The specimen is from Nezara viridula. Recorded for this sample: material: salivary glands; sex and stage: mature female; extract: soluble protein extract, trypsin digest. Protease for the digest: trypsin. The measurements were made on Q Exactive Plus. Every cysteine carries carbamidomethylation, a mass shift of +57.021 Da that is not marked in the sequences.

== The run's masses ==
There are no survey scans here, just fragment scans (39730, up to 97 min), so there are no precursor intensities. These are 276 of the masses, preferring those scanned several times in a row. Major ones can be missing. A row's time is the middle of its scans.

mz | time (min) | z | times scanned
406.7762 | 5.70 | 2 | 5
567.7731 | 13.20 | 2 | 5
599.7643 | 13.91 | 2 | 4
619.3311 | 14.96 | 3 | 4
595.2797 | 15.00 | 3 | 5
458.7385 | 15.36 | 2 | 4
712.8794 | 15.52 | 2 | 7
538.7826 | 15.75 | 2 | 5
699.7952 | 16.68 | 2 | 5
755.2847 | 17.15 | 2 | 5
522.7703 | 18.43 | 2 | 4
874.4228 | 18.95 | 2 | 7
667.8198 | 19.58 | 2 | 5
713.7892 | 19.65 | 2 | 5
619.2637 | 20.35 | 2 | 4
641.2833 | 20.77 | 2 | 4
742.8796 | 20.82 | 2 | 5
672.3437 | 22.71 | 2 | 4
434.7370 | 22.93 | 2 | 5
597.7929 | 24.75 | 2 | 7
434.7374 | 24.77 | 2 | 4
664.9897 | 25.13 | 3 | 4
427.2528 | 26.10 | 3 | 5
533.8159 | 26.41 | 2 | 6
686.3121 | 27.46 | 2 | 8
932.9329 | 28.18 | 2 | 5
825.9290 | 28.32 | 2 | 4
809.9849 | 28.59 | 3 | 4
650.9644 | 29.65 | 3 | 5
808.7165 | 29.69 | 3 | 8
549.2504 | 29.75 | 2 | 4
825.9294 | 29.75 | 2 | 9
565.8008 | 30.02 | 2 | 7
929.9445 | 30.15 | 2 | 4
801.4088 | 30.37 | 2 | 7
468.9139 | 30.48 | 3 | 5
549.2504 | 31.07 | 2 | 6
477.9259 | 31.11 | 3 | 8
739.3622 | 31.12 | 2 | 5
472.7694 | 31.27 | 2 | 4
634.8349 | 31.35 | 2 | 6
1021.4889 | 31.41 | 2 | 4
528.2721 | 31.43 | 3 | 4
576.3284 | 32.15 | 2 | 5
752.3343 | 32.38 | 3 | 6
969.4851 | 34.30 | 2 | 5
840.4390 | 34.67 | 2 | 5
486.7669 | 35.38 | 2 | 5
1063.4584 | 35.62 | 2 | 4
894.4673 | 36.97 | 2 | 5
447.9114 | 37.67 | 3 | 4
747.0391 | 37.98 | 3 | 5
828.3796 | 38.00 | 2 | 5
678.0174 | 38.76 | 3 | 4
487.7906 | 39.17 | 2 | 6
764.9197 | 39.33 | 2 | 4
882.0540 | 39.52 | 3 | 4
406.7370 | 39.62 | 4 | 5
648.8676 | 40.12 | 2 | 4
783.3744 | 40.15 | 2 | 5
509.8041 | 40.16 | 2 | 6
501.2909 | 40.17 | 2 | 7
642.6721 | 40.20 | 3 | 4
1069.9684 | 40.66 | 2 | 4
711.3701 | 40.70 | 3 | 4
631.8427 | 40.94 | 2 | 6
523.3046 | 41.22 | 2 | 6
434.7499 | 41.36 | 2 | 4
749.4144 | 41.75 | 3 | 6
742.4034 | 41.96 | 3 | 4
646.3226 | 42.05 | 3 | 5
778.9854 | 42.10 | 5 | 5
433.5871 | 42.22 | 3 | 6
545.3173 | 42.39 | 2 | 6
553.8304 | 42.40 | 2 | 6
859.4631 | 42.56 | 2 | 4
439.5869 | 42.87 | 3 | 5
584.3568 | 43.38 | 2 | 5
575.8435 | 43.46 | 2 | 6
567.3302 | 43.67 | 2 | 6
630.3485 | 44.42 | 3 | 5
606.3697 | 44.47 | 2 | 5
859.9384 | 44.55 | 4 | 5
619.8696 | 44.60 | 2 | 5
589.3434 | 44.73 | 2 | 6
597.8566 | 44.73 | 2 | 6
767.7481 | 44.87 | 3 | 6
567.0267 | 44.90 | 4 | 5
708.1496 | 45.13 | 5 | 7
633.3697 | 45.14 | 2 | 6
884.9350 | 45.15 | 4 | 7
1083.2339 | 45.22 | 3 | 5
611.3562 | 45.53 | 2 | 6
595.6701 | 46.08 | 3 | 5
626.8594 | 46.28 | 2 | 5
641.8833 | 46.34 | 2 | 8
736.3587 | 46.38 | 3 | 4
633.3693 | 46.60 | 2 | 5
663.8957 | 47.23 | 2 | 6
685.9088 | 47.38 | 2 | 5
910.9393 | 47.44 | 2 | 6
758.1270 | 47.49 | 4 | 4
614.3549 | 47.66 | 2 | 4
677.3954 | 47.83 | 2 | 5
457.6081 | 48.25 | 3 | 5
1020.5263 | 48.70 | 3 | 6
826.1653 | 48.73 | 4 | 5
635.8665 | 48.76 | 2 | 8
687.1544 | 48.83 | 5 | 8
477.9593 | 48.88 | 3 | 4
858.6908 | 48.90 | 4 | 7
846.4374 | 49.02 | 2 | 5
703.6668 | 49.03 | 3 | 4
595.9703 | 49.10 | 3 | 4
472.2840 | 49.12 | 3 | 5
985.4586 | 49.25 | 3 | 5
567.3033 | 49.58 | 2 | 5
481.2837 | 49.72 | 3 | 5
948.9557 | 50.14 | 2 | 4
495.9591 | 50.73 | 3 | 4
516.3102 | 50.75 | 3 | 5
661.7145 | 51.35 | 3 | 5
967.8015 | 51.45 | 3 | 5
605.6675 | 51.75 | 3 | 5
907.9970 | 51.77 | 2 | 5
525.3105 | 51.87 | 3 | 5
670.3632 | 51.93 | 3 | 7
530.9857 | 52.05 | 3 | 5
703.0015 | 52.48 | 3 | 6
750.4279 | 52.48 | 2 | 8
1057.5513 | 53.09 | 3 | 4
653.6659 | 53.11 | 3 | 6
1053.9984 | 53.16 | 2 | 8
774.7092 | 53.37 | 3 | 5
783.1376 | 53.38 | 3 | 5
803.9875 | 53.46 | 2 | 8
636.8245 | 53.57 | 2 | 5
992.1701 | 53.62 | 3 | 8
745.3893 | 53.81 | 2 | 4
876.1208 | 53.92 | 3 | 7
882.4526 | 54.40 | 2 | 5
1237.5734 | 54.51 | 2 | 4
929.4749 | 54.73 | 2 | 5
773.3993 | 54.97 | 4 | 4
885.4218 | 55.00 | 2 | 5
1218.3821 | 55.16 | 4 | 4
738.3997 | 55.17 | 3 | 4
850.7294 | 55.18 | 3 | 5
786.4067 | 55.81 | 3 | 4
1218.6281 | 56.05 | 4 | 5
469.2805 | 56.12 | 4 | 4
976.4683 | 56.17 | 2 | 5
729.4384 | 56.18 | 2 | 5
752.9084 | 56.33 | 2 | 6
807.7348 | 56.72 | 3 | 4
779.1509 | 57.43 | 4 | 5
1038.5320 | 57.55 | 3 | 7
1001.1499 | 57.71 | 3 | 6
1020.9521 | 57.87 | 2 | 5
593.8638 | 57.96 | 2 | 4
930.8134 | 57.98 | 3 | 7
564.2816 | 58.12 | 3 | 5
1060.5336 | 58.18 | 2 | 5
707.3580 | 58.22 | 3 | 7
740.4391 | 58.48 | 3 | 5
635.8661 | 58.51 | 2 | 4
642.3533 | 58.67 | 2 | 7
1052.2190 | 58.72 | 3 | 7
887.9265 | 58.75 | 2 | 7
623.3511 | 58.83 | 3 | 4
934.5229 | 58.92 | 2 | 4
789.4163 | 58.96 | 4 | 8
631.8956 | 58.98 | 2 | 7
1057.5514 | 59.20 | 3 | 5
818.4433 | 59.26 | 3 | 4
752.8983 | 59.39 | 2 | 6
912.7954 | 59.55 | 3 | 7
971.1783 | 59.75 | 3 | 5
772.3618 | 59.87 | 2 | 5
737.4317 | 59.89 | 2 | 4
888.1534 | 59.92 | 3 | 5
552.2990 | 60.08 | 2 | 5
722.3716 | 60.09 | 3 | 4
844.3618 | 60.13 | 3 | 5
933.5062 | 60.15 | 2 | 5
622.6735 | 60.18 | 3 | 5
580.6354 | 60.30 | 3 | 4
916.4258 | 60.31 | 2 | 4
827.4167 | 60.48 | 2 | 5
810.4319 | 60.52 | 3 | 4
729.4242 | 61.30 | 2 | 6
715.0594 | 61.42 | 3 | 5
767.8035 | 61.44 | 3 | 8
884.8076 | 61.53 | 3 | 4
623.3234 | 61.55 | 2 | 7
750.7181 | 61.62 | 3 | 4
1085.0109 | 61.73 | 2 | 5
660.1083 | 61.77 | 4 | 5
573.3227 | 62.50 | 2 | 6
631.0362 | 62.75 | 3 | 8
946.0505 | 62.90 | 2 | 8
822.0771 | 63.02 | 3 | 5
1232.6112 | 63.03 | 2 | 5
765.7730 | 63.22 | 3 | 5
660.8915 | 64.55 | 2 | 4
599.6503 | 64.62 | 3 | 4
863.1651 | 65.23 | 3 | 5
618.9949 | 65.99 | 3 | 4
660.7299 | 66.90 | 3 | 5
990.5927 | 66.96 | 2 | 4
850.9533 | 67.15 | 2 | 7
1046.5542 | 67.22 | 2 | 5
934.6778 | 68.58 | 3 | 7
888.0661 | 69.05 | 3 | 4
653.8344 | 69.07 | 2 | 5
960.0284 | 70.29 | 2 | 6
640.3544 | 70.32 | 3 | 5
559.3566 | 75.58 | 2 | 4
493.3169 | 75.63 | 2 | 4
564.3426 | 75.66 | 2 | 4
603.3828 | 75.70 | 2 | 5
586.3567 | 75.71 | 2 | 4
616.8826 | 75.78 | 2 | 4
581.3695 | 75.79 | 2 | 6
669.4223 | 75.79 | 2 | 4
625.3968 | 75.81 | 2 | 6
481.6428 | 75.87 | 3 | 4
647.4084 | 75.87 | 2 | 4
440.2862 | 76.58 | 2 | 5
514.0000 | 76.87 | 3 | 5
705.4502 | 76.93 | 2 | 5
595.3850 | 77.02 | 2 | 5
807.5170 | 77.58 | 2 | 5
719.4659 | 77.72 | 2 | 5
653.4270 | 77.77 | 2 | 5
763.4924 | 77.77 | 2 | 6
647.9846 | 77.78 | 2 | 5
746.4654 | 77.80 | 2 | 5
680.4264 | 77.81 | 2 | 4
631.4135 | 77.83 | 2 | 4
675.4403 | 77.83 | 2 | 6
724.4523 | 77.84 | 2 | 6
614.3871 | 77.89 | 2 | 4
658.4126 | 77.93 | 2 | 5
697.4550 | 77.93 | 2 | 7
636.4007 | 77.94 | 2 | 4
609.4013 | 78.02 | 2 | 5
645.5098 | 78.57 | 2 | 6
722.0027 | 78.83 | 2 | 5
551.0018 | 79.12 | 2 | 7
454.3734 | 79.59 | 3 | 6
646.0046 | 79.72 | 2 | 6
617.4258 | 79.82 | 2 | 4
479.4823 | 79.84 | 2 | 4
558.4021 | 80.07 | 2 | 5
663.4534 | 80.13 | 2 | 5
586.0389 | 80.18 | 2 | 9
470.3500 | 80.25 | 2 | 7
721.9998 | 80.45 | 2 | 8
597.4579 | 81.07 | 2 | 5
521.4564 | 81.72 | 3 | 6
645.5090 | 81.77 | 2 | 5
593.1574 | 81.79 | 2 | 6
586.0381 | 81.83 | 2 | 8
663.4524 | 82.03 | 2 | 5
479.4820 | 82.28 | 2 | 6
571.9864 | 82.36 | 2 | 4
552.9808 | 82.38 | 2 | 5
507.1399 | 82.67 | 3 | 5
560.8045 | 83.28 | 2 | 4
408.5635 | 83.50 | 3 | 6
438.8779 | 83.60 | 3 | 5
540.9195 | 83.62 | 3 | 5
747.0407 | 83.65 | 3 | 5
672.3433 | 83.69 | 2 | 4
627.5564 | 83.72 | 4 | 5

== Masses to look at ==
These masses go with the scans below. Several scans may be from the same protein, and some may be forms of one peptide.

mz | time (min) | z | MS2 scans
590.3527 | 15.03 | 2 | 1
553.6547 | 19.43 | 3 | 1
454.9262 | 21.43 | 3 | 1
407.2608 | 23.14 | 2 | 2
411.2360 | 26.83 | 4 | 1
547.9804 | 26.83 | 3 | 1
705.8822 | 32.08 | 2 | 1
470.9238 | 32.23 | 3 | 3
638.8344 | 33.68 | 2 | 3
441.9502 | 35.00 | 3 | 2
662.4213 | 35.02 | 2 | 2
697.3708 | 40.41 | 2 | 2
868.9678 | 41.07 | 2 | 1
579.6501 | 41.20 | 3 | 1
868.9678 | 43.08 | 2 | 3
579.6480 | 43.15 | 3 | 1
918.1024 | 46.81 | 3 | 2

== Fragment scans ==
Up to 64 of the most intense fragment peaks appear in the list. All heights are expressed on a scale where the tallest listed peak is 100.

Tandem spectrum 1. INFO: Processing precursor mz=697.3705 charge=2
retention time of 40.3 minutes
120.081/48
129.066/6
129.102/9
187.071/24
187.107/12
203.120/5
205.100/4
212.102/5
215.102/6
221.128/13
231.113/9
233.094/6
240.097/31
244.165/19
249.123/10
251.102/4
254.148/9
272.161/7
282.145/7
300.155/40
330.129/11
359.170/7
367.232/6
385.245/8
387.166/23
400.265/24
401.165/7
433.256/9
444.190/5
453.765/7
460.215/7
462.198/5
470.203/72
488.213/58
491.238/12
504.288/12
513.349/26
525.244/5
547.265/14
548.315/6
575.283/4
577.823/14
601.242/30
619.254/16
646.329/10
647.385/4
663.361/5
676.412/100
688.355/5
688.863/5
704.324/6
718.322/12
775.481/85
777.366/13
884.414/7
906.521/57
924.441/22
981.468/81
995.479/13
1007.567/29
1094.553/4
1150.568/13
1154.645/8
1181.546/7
Peak assignments:
244.17	y2
400.27	y3
513.35	y4
676.41	y5
775.48	y6
906.52	y7
453.77	y7++
1007.57	y8
504.29	y8++
1154.65	y9
577.82	y9++
240.10	b2
387.17	b3
488.21	b4
619.25	b5
718.32	b6
1150.57	b9
129.10	y1-H2O
470.20	b4-H2O
601.24	b5-H2O
212.10	a2
359.17	a3
460.22	a4
688.36	p-H2O++
205.10	int TM-CO
221.13	int FT-CO
231.11	int FT-H2O
233.09	int TM
249.12	int FT
433.26	int YLR
120.08	immonium F
688.86	p-H2O++ iso1
Call: (pyro)-QQFTMVYLRPK - 99%
From: SUEL-type lectin domain-containing protein (NEZAVI_LOCUS14679, A0A9P0HSF6)
Likely interfering peptide: DVDAAFMVGSMPR [z=2] - b2 215.10, b3 330.13, b4 401.17, y5 547.27, y6 646.33, y8 924.44, y9 995.48, y11 1181.55

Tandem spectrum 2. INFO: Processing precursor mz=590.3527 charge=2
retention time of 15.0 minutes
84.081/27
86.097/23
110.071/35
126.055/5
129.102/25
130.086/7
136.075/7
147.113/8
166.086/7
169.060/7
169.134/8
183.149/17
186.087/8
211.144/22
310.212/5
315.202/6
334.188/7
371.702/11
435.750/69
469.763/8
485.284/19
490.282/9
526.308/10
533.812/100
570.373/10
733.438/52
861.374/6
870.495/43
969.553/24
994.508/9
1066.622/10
Peak assignments:
147.11	y1
315.20	y3
570.37	y5
733.44	y6
870.50	y7
435.75	y7++
485.28	y8++
1066.62	y9
533.81	y9++
211.14	b2
310.21	b3
129.10	y1-H2O
130.09	y1-NH3
183.15	a2
334.19	int PVH
84.08	immonium K-NH3
86.10	immonium L/I
110.07	immonium H
136.08	immonium Y
Call: IPVHYVRPAK - 99%
From: SUEL-type lectin domain-containing protein (NEZAVI_LOCUS14679, A0A9P0HSF6)

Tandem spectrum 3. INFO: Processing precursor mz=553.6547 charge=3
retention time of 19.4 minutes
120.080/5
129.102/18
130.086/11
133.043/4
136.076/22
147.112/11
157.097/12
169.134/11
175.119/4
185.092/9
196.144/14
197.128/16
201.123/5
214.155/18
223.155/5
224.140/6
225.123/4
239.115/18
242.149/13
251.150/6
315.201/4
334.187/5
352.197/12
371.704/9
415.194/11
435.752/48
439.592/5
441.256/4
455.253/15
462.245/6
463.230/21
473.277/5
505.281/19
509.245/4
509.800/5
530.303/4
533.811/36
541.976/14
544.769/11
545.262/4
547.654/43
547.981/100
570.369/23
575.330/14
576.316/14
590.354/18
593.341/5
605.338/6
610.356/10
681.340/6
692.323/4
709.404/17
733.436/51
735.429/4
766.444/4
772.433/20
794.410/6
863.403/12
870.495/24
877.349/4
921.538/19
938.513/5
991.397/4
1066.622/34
Against scan 2, this peptide measures about 479.25 Da heavier. Recurring here: scan 2's y1, y3, y5, y6, y7, y7++, y9 and y9++.
Peak assignments:
147.11	y1
315.20	y3
570.37	y5
733.44	y6
870.50	y7
435.75	y7++
1066.62	y9
533.81	y9++
590.35	y10++
439.59	y11+++
709.40	y12++
473.28	y12+++
242.15	b2
593.34	b5
129.10	y1-H2O
130.09	y1-NH3
201.12	y2-NH3
224.14	b2-H2O
225.12	b2-NH3
462.25	b4-H2O
463.23	b4-NH3
575.33	b5-H2O
576.32	b5-NH3
772.43	b7-NH3
455.25	b8-NH3++
214.16	a2
547.65	p-H2O+++
547.98	p-NH3+++
169.13	int PV-CO
197.13	int PV
223.16	int HI-CO
239.12	int TH
251.15	int HI
334.19	int PVH
352.20	int LTH
136.08	immonium Y
Call: QLTHIPVHYVRPAK - 99%
From: SUEL-type lectin domain-containing protein (NEZAVI_LOCUS14679, A0A9P0HSF6)

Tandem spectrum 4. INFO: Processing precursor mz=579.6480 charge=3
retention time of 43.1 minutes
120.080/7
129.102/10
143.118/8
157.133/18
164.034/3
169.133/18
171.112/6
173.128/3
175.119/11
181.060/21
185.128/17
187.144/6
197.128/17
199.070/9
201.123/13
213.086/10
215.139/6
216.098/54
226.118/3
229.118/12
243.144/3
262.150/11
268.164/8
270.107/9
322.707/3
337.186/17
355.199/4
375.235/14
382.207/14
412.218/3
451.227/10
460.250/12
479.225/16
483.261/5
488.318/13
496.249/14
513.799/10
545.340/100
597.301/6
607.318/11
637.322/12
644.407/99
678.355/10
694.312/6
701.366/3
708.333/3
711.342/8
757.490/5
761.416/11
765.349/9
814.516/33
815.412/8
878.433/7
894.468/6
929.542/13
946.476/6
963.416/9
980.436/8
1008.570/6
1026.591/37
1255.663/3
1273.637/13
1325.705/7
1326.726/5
Peak assignments:
175.12	y1
262.15	y2
375.24	y3
488.32	y4
545.34	y5
644.41	y6
322.71	y6++
757.49	y7
814.52	y8
929.54	y9
1026.59	y10
513.80	y10++
1325.71	y13
761.42	y15++
216.10	b2
412.22	b4
483.26	b5
597.30	b6
711.34	b7
980.44	b10
1008.57	y10-H2O
199.07	b2-NH3
694.31	b7-NH3
963.42	b10-NH3
143.12	int VA-CO
169.13	int PV-CO
171.11	int VA
173.13	int LS-CO
197.13	int PV
201.12	int LS
213.09	int PN(deam)
226.12	int QP
268.16	int PVA
270.11	int PN(deam)G
382.21	int PVAN
496.25	int PVANN
Call: SQPVANNPN(deam)GIVGLLSR - 99%
From: SUEL-type lectin domain-containing protein (NEZAVI_LOCUS14679, A0A9P0HSF6)

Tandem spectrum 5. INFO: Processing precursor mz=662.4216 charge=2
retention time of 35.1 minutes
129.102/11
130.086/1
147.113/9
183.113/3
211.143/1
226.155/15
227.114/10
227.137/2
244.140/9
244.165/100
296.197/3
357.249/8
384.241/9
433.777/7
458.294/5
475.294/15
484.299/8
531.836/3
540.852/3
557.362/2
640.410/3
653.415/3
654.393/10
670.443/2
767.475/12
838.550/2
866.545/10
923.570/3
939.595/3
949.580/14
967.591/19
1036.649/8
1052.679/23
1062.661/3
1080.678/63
Peak assignments:
147.11	y1
244.17	y2
357.25	y3
458.29	y4
557.36	y5
670.44	y6
244.14	b2
654.39	b6
767.48	b7
384.24	b7++
866.55	b8
433.78	b8++
967.59	b9
484.30	b9++
1080.68	b10
129.10	y1-H2O
130.09	y1-NH3
226.16	y2-H2O
227.14	y2-NH3
227.11	b2-NH3
949.58	b9-H2O
475.29	b9-H2O++
1062.66	b10-H2O
531.84	b10-H2O++
838.55	a8
939.60	a9
1052.68	a10
653.42	p-H2O++
211.14	int PL
Call: SRPLTVIVTLPK - 99%
From: SUEL-type lectin domain-containing protein (NEZAVI_LOCUS14679, A0A9P0HSF6)

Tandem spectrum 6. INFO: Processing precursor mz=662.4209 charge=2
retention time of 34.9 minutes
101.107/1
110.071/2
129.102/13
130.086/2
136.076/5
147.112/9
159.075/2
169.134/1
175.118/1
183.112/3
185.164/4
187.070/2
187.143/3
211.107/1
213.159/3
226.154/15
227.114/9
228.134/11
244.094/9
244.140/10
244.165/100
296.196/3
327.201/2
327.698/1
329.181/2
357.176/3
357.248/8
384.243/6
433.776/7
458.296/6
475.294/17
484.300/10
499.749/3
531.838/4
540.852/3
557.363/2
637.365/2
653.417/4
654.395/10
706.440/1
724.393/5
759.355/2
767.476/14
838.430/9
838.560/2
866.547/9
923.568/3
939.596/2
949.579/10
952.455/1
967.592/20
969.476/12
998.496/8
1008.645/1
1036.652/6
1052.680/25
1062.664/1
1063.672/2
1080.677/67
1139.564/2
Same precursor as scan 5 and at about the same time. Recurring here: that scan's b9, b9++, b10, y1, y2, y3, y4 and y5.
Peak assignments:
147.11	y1
244.17	y2
357.25	y3
458.30	y4
557.36	y5
244.14	b2
654.40	b6
327.70	b6++
767.48	b7
384.24	b7++
866.55	b8
433.78	b8++
967.59	b9
484.30	b9++
1080.68	b10
129.10	y1-H2O
130.09	y1-NH3
226.15	y2-H2O
227.11	b2-NH3
637.37	b6-NH3
949.58	b9-H2O
475.29	b9-H2O++
1062.66	b10-H2O
531.84	b10-H2O++
939.60	a9
1052.68	a10
653.42	p-H2O++
185.16	int VI-CO
213.16	int VI
101.11	immonium K
Call: SRPLTVIVTLPK - 99%
From: SUEL-type lectin domain-containing protein (NEZAVI_LOCUS14679, A0A9P0HSF6)
Likely interfering peptide: DAGLMNSSVYLR [z=2] - y1 175.12, b2 187.07, b3 244.09, b4 357.18, y6 724.39, y8 969.48

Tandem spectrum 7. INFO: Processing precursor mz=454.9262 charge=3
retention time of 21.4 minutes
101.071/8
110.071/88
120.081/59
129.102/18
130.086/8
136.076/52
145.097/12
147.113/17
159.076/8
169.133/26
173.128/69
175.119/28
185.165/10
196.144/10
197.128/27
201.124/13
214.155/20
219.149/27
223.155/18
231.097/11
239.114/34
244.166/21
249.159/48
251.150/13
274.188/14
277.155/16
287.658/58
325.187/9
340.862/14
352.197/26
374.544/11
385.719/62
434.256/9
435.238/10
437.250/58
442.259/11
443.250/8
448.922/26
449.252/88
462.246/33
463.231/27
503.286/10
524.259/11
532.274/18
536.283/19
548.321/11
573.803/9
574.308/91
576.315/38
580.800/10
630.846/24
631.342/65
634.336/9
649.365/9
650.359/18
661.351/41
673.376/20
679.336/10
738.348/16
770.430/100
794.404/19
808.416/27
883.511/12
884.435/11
Against scan 3, the neutral mass is about 296.19 Da lighter. Shifted by that mass, divided by the ion's charge: scan 3's y5 to 274.19 (y2 here), y6 to 437.25 (y3 here), y7 to 574.31 (y4 here), y7++ to 287.66 (y4++ here), y9 to 770.43 (y6 here).
Peak assignments:
175.12	y1
274.19	y2
437.25	y3
574.31	y4
287.66	y4++
673.38	y5
770.43	y6
385.72	y6++
883.51	y7
442.26	y7++
340.86	y8+++
374.54	y9+++
325.19	b3-H2O
462.25	b4-H2O
463.23	b4-NH3
576.32	b5-NH3
101.07	a1
214.16	a2
448.92	p-H2O+++
449.25	p-NH3+++
169.13	int PV-CO
197.13	int PV
223.16	int HI-CO
239.11	int TH
251.15	int HI
352.20	int LTH
110.07	immonium H
136.08	immonium Y
Call: QLTHIPVHYVR - 99%
From: SUEL-type lectin domain-containing protein (NEZAVI_LOCUS14679, A0A9P0HSF6)

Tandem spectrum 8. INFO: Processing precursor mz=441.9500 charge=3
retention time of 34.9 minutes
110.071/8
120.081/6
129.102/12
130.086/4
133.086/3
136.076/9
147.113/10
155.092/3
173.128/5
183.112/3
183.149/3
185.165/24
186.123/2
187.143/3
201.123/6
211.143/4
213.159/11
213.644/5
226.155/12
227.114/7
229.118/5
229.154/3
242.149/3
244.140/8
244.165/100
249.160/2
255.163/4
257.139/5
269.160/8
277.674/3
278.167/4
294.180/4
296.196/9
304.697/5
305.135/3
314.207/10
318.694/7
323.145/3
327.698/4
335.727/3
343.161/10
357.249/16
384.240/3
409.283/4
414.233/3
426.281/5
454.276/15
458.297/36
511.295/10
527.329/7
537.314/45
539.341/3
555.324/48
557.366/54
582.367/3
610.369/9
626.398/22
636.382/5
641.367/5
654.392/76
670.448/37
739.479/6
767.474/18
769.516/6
The same neutral mass as scan 5, at another charge and at about the same time. The peaks in common include scan 5's b7, b7++, y1, y2, y3, y4, y5 and y6.
Peak assignments:
147.11	y1
244.17	y2
357.25	y3
458.30	y4
557.37	y5
670.45	y6
335.73	y6++
769.52	y7
244.14	b2
454.28	b4
555.32	b5
278.17	b5++
654.39	b6
327.70	b6++
767.47	b7
384.24	b7++
129.10	y1-H2O
130.09	y1-NH3
226.16	y2-H2O
227.11	b2-NH3
537.31	b5-H2O
269.16	b5-H2O++
636.38	b6-H2O
318.69	b6-H2O++
426.28	a4
527.33	a5
626.40	a6
739.48	a7
173.13	int TV-CO
183.11	int TV-H2O
183.15	int PL-CO
185.17	int VI-CO
201.12	int TV
211.14	int PL
213.16	int VI
296.20	int LTV-H2O
314.21	int LTV
Call: SRPLTVIVTLPK - 99%
From: SUEL-type lectin domain-containing protein (NEZAVI_LOCUS14679, A0A9P0HSF6)

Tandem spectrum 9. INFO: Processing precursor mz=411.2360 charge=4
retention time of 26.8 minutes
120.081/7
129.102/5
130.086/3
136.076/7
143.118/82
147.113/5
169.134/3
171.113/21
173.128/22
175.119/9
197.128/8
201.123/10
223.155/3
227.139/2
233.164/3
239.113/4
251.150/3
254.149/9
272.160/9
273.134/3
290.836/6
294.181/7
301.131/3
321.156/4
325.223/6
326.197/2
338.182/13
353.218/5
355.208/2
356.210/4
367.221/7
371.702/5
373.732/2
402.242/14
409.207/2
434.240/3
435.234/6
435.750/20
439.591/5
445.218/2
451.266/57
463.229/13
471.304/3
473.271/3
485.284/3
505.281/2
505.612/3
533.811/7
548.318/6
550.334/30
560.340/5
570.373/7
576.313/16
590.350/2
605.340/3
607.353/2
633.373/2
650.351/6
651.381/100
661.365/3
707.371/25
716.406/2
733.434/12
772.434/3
Relative to scan 3, this peptide measures about 17.03 Da lighter. Shared peaks include that scan's y1, y5, y6, y7++, y9++, y10++, y11+++ and y12+++. Moved by the same mass: that scan's b5 to 576.31.
Peak assignments:
147.11	y1
471.30	y4
570.37	y5
733.43	y6
367.22	y6++
435.75	y7++
290.84	y7+++
485.28	y8++
533.81	y9++
356.21	y9+++
590.35	y10++
439.59	y11+++
473.27	y12+++
355.21	y12++++
463.23	b4
576.31	b5
772.43	b7
129.10	y1-H2O
130.09	y1-NH3
201.12	y2-NH3
716.41	y6-NH3
445.22	b4-H2O
197.13	a2
435.23	a4
548.32	a5
136.08	immonium Y
Call: (pyro)-QLTHIPVHYVRPAK - 99%
From: SUEL-type lectin domain-containing protein (NEZAVI_LOCUS14679, A0A9P0HSF6)

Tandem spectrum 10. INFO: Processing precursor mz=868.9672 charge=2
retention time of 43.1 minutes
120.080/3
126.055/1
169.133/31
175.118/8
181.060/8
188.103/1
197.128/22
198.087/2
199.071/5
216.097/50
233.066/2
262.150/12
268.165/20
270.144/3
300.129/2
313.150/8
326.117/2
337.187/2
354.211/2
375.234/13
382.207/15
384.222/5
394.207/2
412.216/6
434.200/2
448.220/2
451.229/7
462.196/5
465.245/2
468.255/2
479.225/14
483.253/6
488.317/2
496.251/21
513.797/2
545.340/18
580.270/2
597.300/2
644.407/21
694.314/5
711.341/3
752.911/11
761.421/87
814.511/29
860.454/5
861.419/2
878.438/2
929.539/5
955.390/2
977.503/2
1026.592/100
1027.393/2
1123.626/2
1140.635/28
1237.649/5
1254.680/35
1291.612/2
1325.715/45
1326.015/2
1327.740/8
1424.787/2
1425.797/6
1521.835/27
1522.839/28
The same neutral mass as scan 4, in a different charge state and at about the same time. Shared peaks include that scan's y5, y6, y8, y9, y10, y10++, y13 and y15++.
Peak assignments:
175.12	y1
262.15	y2
375.23	y3
488.32	y4
545.34	y5
644.41	y6
814.51	y8
929.54	y9
1026.59	y10
513.80	y10++
1140.64	y11
1254.68	y12
1325.72	y13
1424.79	y14
1521.84	y15
761.42	y15++
216.10	b2
313.15	b3
412.22	b4
483.25	b5
597.30	b6
711.34	b7
1237.65	y12-NH3
752.91	y15-NH3++
198.09	b2-H2O
199.07	b2-NH3
394.21	b4-H2O
465.25	b5-H2O
580.27	b6-NH3
694.31	b7-NH3
188.10	a2
384.22	a4
860.45	p-NH3++
169.13	int PV-CO
197.13	int PV
268.17	int PVA
300.13	int ANN
382.21	int PVAN
496.25	int PVANN
1522.84	y15 iso1
Call: SQPVANNPN(deam)GIVGLLSR - 99%
From: SUEL-type lectin domain-containing protein (NEZAVI_LOCUS14679, A0A9P0HSF6)

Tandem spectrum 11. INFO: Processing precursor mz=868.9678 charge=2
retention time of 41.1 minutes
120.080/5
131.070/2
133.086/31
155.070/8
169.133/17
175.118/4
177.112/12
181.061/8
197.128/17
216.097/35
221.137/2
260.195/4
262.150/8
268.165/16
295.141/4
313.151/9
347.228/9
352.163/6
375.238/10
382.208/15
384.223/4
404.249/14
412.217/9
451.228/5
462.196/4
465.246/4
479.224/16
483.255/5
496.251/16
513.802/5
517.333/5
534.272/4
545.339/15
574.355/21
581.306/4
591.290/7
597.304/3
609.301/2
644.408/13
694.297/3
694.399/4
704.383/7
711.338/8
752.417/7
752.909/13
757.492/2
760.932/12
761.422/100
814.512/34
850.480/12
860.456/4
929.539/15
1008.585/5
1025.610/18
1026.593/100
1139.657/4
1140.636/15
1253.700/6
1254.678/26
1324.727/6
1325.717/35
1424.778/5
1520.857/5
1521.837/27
Same neutral mass as scan 4, at another charge, but 2 min earlier. The peaks in common include that scan's y6, y7, y8, y9, y10, y10++, y13 and y15++.
Peak assignments:
175.12	y1
262.15	y2
375.24	y3
545.34	y5
644.41	y6
757.49	y7
814.51	y8
929.54	y9
1026.59	y10
513.80	y10++
1140.64	y11
1254.68	y12
1325.72	y13
1424.78	y14
1521.84	y15
761.42	y15++
216.10	b2
313.15	b3
412.22	b4
483.26	b5
597.30	b6
711.34	b7
1008.59	y10-H2O
704.38	y14-NH3++
752.42	y15-H2O++
752.91	y15-NH3++
295.14	b3-H2O
465.25	b5-H2O
384.22	a4
860.46	p-NH3++
169.13	int PV-CO
197.13	int PV
268.17	int PVA
382.21	int PVAN
496.25	int PVANN
Call: SQPVANNPN(deam)GIVGLLSR - 99%
From: SUEL-type lectin domain-containing protein (NEZAVI_LOCUS14679, A0A9P0HSF6)

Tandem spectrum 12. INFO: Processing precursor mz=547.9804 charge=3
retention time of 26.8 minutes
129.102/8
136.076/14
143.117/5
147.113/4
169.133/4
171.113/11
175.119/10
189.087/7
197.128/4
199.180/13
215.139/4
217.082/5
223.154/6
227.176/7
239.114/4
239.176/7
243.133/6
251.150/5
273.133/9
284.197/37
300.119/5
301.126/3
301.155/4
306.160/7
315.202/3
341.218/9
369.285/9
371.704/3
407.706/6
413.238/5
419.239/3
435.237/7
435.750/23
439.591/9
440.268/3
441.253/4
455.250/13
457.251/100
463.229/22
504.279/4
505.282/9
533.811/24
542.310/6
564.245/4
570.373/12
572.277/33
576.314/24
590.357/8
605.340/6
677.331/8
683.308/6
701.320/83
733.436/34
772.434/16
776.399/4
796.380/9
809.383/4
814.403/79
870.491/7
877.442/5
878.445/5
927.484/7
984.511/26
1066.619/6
Same neutral mass as scan 9, in a different charge state and at about the same time. Recurring here: that scan's b7, y1, y5, y6, y7++, y9++, y10++ and y11+++.
Peak assignments:
147.11	y1
315.20	y3
570.37	y5
733.44	y6
870.49	y7
435.75	y7++
1066.62	y9
533.81	y9++
590.36	y10++
439.59	y11+++
463.23	b4
576.31	b5
772.43	b7
455.25	b8++
129.10	y1-H2O
197.13	a2
435.24	a4
419.24	int YVR
136.08	immonium Y
Call: (pyro)-QLTHIPVHYVRPAK - 99%
From: SUEL-type lectin domain-containing protein (NEZAVI_LOCUS14679, A0A9P0HSF6)

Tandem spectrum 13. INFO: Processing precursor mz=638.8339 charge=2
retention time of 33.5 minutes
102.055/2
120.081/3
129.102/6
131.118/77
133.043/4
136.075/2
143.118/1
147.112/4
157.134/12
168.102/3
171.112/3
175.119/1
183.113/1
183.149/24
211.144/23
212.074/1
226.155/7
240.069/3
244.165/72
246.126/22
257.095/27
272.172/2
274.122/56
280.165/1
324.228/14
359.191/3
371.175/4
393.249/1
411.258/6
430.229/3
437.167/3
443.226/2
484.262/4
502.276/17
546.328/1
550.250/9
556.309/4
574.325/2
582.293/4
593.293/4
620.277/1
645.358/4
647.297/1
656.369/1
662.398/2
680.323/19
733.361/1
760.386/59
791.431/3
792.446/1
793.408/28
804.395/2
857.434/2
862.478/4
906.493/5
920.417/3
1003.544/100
Peak assignments:
147.11	y1
244.17	y2
359.19	y3
430.23	y4
593.29	y5
680.32	y6
793.41	y7
906.49	y8
1003.54	y9
502.28	y9++
582.29	y10++
274.12	b2
371.18	b3
484.26	b4
129.10	y1-H2O
226.16	y2-H2O
246.13	a2
183.15	int PI-CO
211.14	int PI
324.23	int PII
411.26	int PIIS
437.17	int SYAD
574.33	int PIISY
645.36	int PIISYA
133.04	immonium C(cam)
136.08	immonium Y
Call: LCPIISYADPK - 99%
From: SUEL-type lectin domain-containing protein (NEZAVI_LOCUS14679, A0A9P0HSF6)

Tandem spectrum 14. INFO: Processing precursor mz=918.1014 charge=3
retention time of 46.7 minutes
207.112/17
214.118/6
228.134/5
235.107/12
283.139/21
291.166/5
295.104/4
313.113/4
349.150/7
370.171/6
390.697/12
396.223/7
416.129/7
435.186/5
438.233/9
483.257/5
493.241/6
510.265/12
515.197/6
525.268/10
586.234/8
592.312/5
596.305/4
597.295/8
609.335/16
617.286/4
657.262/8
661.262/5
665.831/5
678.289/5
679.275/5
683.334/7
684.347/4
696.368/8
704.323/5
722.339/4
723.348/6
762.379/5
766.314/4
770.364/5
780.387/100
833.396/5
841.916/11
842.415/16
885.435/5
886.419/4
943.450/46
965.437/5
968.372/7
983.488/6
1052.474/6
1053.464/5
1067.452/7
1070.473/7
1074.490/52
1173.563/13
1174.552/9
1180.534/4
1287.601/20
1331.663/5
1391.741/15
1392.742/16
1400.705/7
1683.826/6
Peak assignments:
291.17	y3
438.23	y4
525.27	y5
596.31	y6
683.33	y7
780.39	y8
390.70	y8++
943.45	y9
1074.49	y10
1173.56	y11
1287.60	y12
841.92	y16++
885.44	y17++
235.11	b2
349.15	b3
1070.47	b10
762.38	y8-H2O
833.40	y16-NH3++
678.29	b6-H2O
679.28	b6-NH3
965.44	b9-H2O
1052.47	b10-H2O
207.11	a2
214.12	int NV
228.13	int IN
283.14	int PGQ
370.17	int SPGQ
396.22	int PGQI
435.19	int PSYS
510.27	int PGQIN
609.34	int PGQINV
842.42	y16++ iso1
Call: SFNPSYSSLSPGQINVMYPSASFGSK - 99%
From: SUEL-type lectin domain-containing protein (NEZAVI_LOCUS14679, A0A9P0HSF6)

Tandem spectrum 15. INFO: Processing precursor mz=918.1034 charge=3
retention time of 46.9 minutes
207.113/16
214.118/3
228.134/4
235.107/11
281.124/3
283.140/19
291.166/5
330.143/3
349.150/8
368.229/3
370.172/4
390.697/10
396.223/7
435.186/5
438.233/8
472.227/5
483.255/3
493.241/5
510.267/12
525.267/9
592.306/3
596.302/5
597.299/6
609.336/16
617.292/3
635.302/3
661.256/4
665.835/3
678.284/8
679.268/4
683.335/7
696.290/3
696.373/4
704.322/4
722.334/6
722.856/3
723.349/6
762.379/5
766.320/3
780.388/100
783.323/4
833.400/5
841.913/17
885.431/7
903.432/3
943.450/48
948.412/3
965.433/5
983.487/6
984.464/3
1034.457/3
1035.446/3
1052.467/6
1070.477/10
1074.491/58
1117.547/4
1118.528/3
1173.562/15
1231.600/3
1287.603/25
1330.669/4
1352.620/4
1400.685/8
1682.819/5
The same precursor as scan 14 and at about the same time. Shared peaks include scan 14's y8, y8++, y9, y10, y11, y12, y16++ and y17++.
Peak assignments:
291.17	y3
438.23	y4
525.27	y5
596.30	y6
683.34	y7
780.39	y8
390.70	y8++
943.45	y9
472.23	y9++
1074.49	y10
1173.56	y11
1287.60	y12
1400.69	y13
1682.82	y16
841.91	y16++
885.43	y17++
235.11	b2
349.15	b3
783.32	b7
1070.48	b10
1352.62	b13
762.38	y8-H2O
635.30	y12-H2O++
833.40	y16-NH3++
678.28	b6-H2O
679.27	b6-NH3
965.43	b9-H2O
1052.47	b10-H2O
207.11	a2
214.12	int NV
228.13	int IN
283.14	int PGQ
370.17	int SPGQ
396.22	int PGQI
435.19	int PSYS
510.27	int PGQIN
609.34	int PGQINV
Call: SFNPSYSSLSPGQINVMYPSASFGSK - 99%
From: SUEL-type lectin domain-containing protein (NEZAVI_LOCUS14679, A0A9P0HSF6)

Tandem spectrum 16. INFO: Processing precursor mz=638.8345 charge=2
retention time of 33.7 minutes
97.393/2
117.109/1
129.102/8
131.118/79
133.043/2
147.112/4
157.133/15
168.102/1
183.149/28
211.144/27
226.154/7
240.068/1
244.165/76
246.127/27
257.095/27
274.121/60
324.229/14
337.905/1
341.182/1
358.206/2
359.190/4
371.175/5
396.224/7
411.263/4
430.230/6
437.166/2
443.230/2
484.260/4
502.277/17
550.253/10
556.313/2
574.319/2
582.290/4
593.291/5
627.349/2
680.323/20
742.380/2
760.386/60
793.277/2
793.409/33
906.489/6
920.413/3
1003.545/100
Same precursor as scan 13 and at about the same time. Shared peaks include that scan's y4, y5, y6, y7, y8, y9, y9++ and y10++.
Peak assignments:
147.11	y1
244.17	y2
359.19	y3
430.23	y4
593.29	y5
680.32	y6
793.41	y7
906.49	y8
1003.55	y9
502.28	y9++
582.29	y10++
274.12	b2
371.18	b3
484.26	b4
129.10	y1-H2O
226.15	y2-H2O
341.18	y3-H2O
246.13	a2
183.15	int PI-CO
211.14	int PI
324.23	int PII
411.26	int PIIS
437.17	int SYAD
574.32	int PIISY
133.04	immonium C(cam)
Call: LCPIISYADPK - 99%
From: SUEL-type lectin domain-containing protein (NEZAVI_LOCUS14679, A0A9P0HSF6)

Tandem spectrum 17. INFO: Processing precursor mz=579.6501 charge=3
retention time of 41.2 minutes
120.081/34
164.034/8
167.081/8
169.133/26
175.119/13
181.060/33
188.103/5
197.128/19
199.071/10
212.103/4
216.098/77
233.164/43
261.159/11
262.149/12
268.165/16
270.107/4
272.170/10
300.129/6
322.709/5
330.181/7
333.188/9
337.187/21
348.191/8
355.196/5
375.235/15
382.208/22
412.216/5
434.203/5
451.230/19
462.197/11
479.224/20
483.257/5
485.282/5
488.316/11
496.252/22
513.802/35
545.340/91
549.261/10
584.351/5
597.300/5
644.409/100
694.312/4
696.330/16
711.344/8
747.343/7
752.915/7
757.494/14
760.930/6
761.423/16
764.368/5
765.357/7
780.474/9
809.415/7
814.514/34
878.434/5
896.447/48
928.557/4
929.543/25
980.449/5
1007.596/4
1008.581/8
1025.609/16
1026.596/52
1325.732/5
The same precursor as scan 4, but 2 min earlier. Recurring here: that scan's y6++, y7, y8, y9, y10, y10++, y13 and y15++.
Peak assignments:
175.12	y1
262.15	y2
375.24	y3
488.32	y4
545.34	y5
644.41	y6
322.71	y6++
757.49	y7
814.51	y8
929.54	y9
1026.60	y10
513.80	y10++
1325.73	y13
761.42	y15++
216.10	b2
412.22	b4
483.26	b5
597.30	b6
711.34	b7
980.45	b10
1008.58	y10-H2O
752.92	y15-NH3++
199.07	b2-NH3
694.31	b7-NH3
188.10	a2
169.13	int PV-CO
197.13	int PV
212.10	int NP
268.17	int PVA
270.11	int PN(deam)G
300.13	int ANN
382.21	int PVAN
496.25	int PVANN
Call: SQPVANNPN(deam)GIVGLLSR - 98%
From: SUEL-type lectin domain-containing protein (NEZAVI_LOCUS14679, A0A9P0HSF6)

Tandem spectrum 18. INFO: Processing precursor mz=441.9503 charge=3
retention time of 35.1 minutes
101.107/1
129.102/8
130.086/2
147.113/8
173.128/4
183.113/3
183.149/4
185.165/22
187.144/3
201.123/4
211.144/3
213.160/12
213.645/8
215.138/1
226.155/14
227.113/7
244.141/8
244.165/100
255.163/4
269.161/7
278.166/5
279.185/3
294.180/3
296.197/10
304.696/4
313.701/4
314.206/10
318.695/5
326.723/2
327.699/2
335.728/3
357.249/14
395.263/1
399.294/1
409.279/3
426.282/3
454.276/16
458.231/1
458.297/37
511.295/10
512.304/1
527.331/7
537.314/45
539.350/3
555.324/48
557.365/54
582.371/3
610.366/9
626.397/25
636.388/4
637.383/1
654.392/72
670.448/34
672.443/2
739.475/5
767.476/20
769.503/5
The same neutral mass as scan 5, at another charge and at about the same time. The peaks in common include that scan's b6, b7, y1, y2, y3, y4, y5 and y6.
Peak assignments:
147.11	y1
244.17	y2
357.25	y3
458.30	y4
557.37	y5
279.19	y5++
670.45	y6
335.73	y6++
244.14	b2
454.28	b4
555.32	b5
278.17	b5++
654.39	b6
327.70	b6++
767.48	b7
129.10	y1-H2O
130.09	y1-NH3
226.16	y2-H2O
539.35	y5-H2O
326.72	y6-H2O++
227.11	b2-NH3
537.31	b5-H2O
269.16	b5-H2O++
636.39	b6-H2O
318.70	b6-H2O++
426.28	a4
527.33	a5
626.40	a6
173.13	int TV-CO
183.11	int TV-H2O
183.15	int PL-CO
185.17	int VI-CO
187.14	int LT-CO
201.12	int TV
211.14	int PL
213.16	int VI
215.14	int LT
296.20	int LTV-H2O
314.21	int LTV
101.11	immonium K
Call: SRPLTVIVTLPK - 99%
From: SUEL-type lectin domain-containing protein (NEZAVI_LOCUS14679, A0A9P0HSF6)

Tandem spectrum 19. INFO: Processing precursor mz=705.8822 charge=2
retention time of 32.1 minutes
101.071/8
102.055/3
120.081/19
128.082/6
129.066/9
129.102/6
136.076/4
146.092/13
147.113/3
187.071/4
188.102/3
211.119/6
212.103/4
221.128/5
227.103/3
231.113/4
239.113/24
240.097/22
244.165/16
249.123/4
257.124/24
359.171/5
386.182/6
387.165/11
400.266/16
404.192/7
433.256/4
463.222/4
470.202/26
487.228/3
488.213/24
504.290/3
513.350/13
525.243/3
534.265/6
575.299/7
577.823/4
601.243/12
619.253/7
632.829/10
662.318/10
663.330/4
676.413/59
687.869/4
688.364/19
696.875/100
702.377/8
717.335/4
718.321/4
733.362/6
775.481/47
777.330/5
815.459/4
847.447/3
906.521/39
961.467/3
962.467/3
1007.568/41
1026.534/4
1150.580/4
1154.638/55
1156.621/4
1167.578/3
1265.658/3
Against scan 1, the neutral mass is about 17.02 Da heavier. Recurring here: that scan's y4, y5, y6, y7, y8, y8++, y9 and y9++. Shifted by that mass: scan 1's b2 to 257.12, b3 to 404.19.
Peak assignments:
147.11	y1
244.17	y2
400.27	y3
513.35	y4
676.41	y5
775.48	y6
906.52	y7
1007.57	y8
504.29	y8++
1154.64	y9
577.82	y9++
257.12	b2
404.19	b3
632.83	b10++
129.10	y1-H2O
1265.66	y10-NH3
239.11	b2-H2O
240.10	b2-NH3
386.18	b3-H2O
387.17	b3-NH3
487.23	b4-H2O
488.21	b4-NH3
619.25	b5-NH3
717.34	b6-H2O
718.32	b6-NH3
1150.58	b9-NH3
575.30	b9-H2O++
101.07	a1
696.88	p-H2O++
221.13	int FT-CO
231.11	int FT-H2O
249.12	int FT
433.26	int YLR
120.08	immonium F
136.08	immonium Y
Call: QQFTMVYLRPK - 99%
From: SUEL-type lectin domain-containing protein (NEZAVI_LOCUS14679, A0A9P0HSF6)

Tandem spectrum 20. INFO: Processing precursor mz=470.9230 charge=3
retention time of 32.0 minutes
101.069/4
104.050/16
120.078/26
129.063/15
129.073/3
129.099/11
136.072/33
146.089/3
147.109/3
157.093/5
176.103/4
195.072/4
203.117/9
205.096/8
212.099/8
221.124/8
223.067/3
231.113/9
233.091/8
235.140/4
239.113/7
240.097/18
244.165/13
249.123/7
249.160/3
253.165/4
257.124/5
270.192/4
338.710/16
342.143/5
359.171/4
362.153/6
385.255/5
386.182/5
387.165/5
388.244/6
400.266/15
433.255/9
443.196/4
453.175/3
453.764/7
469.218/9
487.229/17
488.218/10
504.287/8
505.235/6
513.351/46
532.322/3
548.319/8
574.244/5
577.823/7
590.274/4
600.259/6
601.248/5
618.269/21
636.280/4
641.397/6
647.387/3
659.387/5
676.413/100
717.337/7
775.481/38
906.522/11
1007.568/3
The same neutral mass as scan 19, at another charge and at about the same time. The peaks in common include scan 19's y3, y4, y5, y6, y7, y8, y8++ and y9++.
Peak assignments:
244.17	y2
400.27	y3
513.35	y4
676.41	y5
338.71	y5++
775.48	y6
388.24	y6++
906.52	y7
453.76	y7++
1007.57	y8
504.29	y8++
577.82	y9++
257.12	b2
505.24	b4
636.28	b5
659.39	y5-NH3
239.11	b2-H2O
240.10	b2-NH3
386.18	b3-H2O
387.17	b3-NH3
487.23	b4-H2O
488.22	b4-NH3
618.27	b5-H2O
717.34	b6-H2O
231.11	int FT-H2O
249.12	int FT
270.19	int LR
433.26	int YLR
532.32	int VYLR
104.05	immonium M
Call: QQFTMVYLRPK - 99%
From: SUEL-type lectin domain-containing protein (NEZAVI_LOCUS14679, A0A9P0HSF6)

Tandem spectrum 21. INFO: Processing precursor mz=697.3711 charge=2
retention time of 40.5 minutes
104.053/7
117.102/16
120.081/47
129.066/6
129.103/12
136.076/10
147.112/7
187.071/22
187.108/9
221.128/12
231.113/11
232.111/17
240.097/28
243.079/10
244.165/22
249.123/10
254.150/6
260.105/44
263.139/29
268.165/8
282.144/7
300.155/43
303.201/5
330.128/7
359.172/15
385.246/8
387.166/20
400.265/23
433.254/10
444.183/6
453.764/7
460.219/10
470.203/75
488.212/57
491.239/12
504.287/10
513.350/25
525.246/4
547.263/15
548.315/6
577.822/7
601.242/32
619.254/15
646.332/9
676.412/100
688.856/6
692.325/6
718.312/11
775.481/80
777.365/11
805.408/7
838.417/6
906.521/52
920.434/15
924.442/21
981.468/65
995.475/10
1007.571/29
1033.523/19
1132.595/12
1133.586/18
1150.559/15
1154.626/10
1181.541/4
The same precursor as scan 1 and at about the same time. The peaks in common include that scan's y5, y6, y7, y7++, y8, y8++, y9 and y9++.
Peak assignments:
147.11	y1
244.17	y2
400.27	y3
513.35	y4
676.41	y5
775.48	y6
906.52	y7
453.76	y7++
1007.57	y8
504.29	y8++
1154.63	y9
577.82	y9++
240.10	b2
387.17	b3
488.21	b4
619.25	b5
1150.56	b9
129.10	y1-H2O
470.20	b4-H2O
601.24	b5-H2O
359.17	a3
460.22	a4
688.86	p-NH3++
221.13	int FT-CO
231.11	int FT-H2O
249.12	int FT
263.14	int VY
433.25	int YLR
104.05	immonium M
120.08	immonium F
136.08	immonium Y
Call: (pyro)-QQFTMVYLRPK - 99%
From: SUEL-type lectin domain-containing protein (NEZAVI_LOCUS14679, A0A9P0HSF6)
Likely interfering peptide: VCVLDIEMEGVK [z=2] - b2 260.11, y3 303.20, y6 692.33, y7 805.41, y8 920.43, y9 1033.52, y10 1132.60

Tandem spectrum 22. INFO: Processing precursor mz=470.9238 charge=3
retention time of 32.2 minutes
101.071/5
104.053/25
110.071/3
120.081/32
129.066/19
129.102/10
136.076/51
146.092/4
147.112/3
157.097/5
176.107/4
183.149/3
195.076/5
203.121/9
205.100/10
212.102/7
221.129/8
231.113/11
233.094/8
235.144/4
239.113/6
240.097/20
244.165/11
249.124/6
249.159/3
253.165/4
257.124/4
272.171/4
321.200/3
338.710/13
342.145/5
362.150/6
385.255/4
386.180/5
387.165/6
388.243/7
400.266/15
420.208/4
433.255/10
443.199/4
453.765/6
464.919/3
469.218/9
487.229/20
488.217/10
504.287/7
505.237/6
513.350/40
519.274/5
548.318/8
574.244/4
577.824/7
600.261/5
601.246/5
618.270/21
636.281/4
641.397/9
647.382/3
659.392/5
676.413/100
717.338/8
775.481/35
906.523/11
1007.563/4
Same neutral mass as scan 19, in a different charge state and at about the same time. Recurring here: that scan's y3, y4, y5, y6, y7, y8, y8++ and y9++.
Peak assignments:
147.11	y1
244.17	y2
400.27	y3
513.35	y4
676.41	y5
338.71	y5++
775.48	y6
388.24	y6++
906.52	y7
453.77	y7++
1007.56	y8
504.29	y8++
577.82	y9++
257.12	b2
505.24	b4
636.28	b5
129.10	y1-H2O
659.39	y5-NH3
239.11	b2-H2O
240.10	b2-NH3
386.18	b3-H2O
387.17	b3-NH3
487.23	b4-H2O
488.22	b4-NH3
618.27	b5-H2O
717.34	b6-H2O
101.07	a1
464.92	p-H2O+++
205.10	int TM-CO
221.13	int FT-CO
231.11	int FT-H2O
233.09	int TM
249.12	int FT
433.26	int YLR
104.05	immonium M
120.08	immonium F
136.08	immonium Y
Call: QQFTMVYLRPK - 99%
From: SUEL-type lectin domain-containing protein (NEZAVI_LOCUS14679, A0A9P0HSF6)

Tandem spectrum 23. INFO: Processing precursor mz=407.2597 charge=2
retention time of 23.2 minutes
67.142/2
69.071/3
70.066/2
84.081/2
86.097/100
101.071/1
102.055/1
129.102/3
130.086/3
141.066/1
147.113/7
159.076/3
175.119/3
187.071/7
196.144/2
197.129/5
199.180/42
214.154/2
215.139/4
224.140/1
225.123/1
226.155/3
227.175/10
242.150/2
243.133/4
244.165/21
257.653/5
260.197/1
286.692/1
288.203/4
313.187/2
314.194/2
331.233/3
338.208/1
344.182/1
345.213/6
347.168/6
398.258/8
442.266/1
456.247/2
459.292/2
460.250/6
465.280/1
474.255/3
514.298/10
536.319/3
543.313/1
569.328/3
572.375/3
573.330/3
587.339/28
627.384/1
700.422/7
Peak assignments:
147.11	y1
244.17	y2
345.21	y3
474.26	y4
587.34	y5
700.42	y6
227.18	b2
129.10	y1-H2O
130.09	y1-NH3
226.16	y2-H2O
456.25	y4-H2O
569.33	y5-H2O
199.18	a2
215.14	int LE-CO
225.12	int LE-H2O
243.13	int LE
344.18	int LET
70.07	immonium P
84.08	immonium K-NH3
86.10	immonium L/I
102.06	immonium E
Call: IILETPK - 95%
From: SUEL-type lectin domain-containing protein (NEZAVI_LOCUS14679, A0A9P0HSF6)

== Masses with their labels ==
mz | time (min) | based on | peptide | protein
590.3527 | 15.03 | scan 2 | IPVHYVRPAK | SUEL-type lectin domain-containing protein (A0A9P0HSF6)
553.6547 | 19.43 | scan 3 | QLTHIPVHYVRPAK | SUEL-type lectin domain-containing protein (A0A9P0HSF6)
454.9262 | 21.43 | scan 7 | QLTHIPVHYVR | SUEL-type lectin domain-containing protein (A0A9P0HSF6)
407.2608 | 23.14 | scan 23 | IILETPK | SUEL-type lectin domain-containing protein (A0A9P0HSF6)
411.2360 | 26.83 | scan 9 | (pyro)-QLTHIPVHYVRPAK | SUEL-type lectin domain-containing protein (A0A9P0HSF6)
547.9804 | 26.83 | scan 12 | (pyro)-QLTHIPVHYVRPAK | SUEL-type lectin domain-containing protein (A0A9P0HSF6)
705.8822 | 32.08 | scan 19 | QQFTMVYLRPK | SUEL-type lectin domain-containing protein (A0A9P0HSF6)
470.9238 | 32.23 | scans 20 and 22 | QQFTMVYLRPK | SUEL-type lectin domain-containing protein (A0A9P0HSF6)
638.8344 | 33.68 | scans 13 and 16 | LCPIISYADPK | SUEL-type lectin domain-containing protein (A0A9P0HSF6)
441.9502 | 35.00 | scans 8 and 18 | SRPLTVIVTLPK | SUEL-type lectin domain-containing protein (A0A9P0HSF6)
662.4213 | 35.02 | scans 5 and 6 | SRPLTVIVTLPK | SUEL-type lectin domain-containing protein (A0A9P0HSF6)
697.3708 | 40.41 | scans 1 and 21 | (pyro)-QQFTMVYLRPK | SUEL-type lectin domain-containing protein (A0A9P0HSF6)
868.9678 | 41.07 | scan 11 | SQPVANNPN(deam)GIVGLLSR | SUEL-type lectin domain-containing protein (A0A9P0HSF6)
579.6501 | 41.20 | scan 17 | SQPVANNPN(deam)GIVGLLSR | SUEL-type lectin domain-containing protein (A0A9P0HSF6)
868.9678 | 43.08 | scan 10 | SQPVANNPN(deam)GIVGLLSR | SUEL-type lectin domain-containing protein (A0A9P0HSF6)
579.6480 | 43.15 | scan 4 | SQPVANNPN(deam)GIVGLLSR | SUEL-type lectin domain-containing protein (A0A9P0HSF6)
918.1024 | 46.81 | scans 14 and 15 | SFNPSYSSLSPGQINVMYPSASFGSK | SUEL-type lectin domain-containing protein (A0A9P0HSF6)

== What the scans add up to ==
- Scans 1, 2, 3, 4, 5, 6, 7, 8, 9, 10, 11, 12, 13, 14, 15, 16, 17, 18, 19, 20, 21, 22 and 23: 9 peptides of SUEL-type lectin domain-containing protein (NEZAVI_LOCUS14679, A0A9P0HSF6). These scans cover residues 971-996, 1009-1020, 1030-1036, 1082-1092, 1095-1119 and 1132-1148 of its 1187 residues.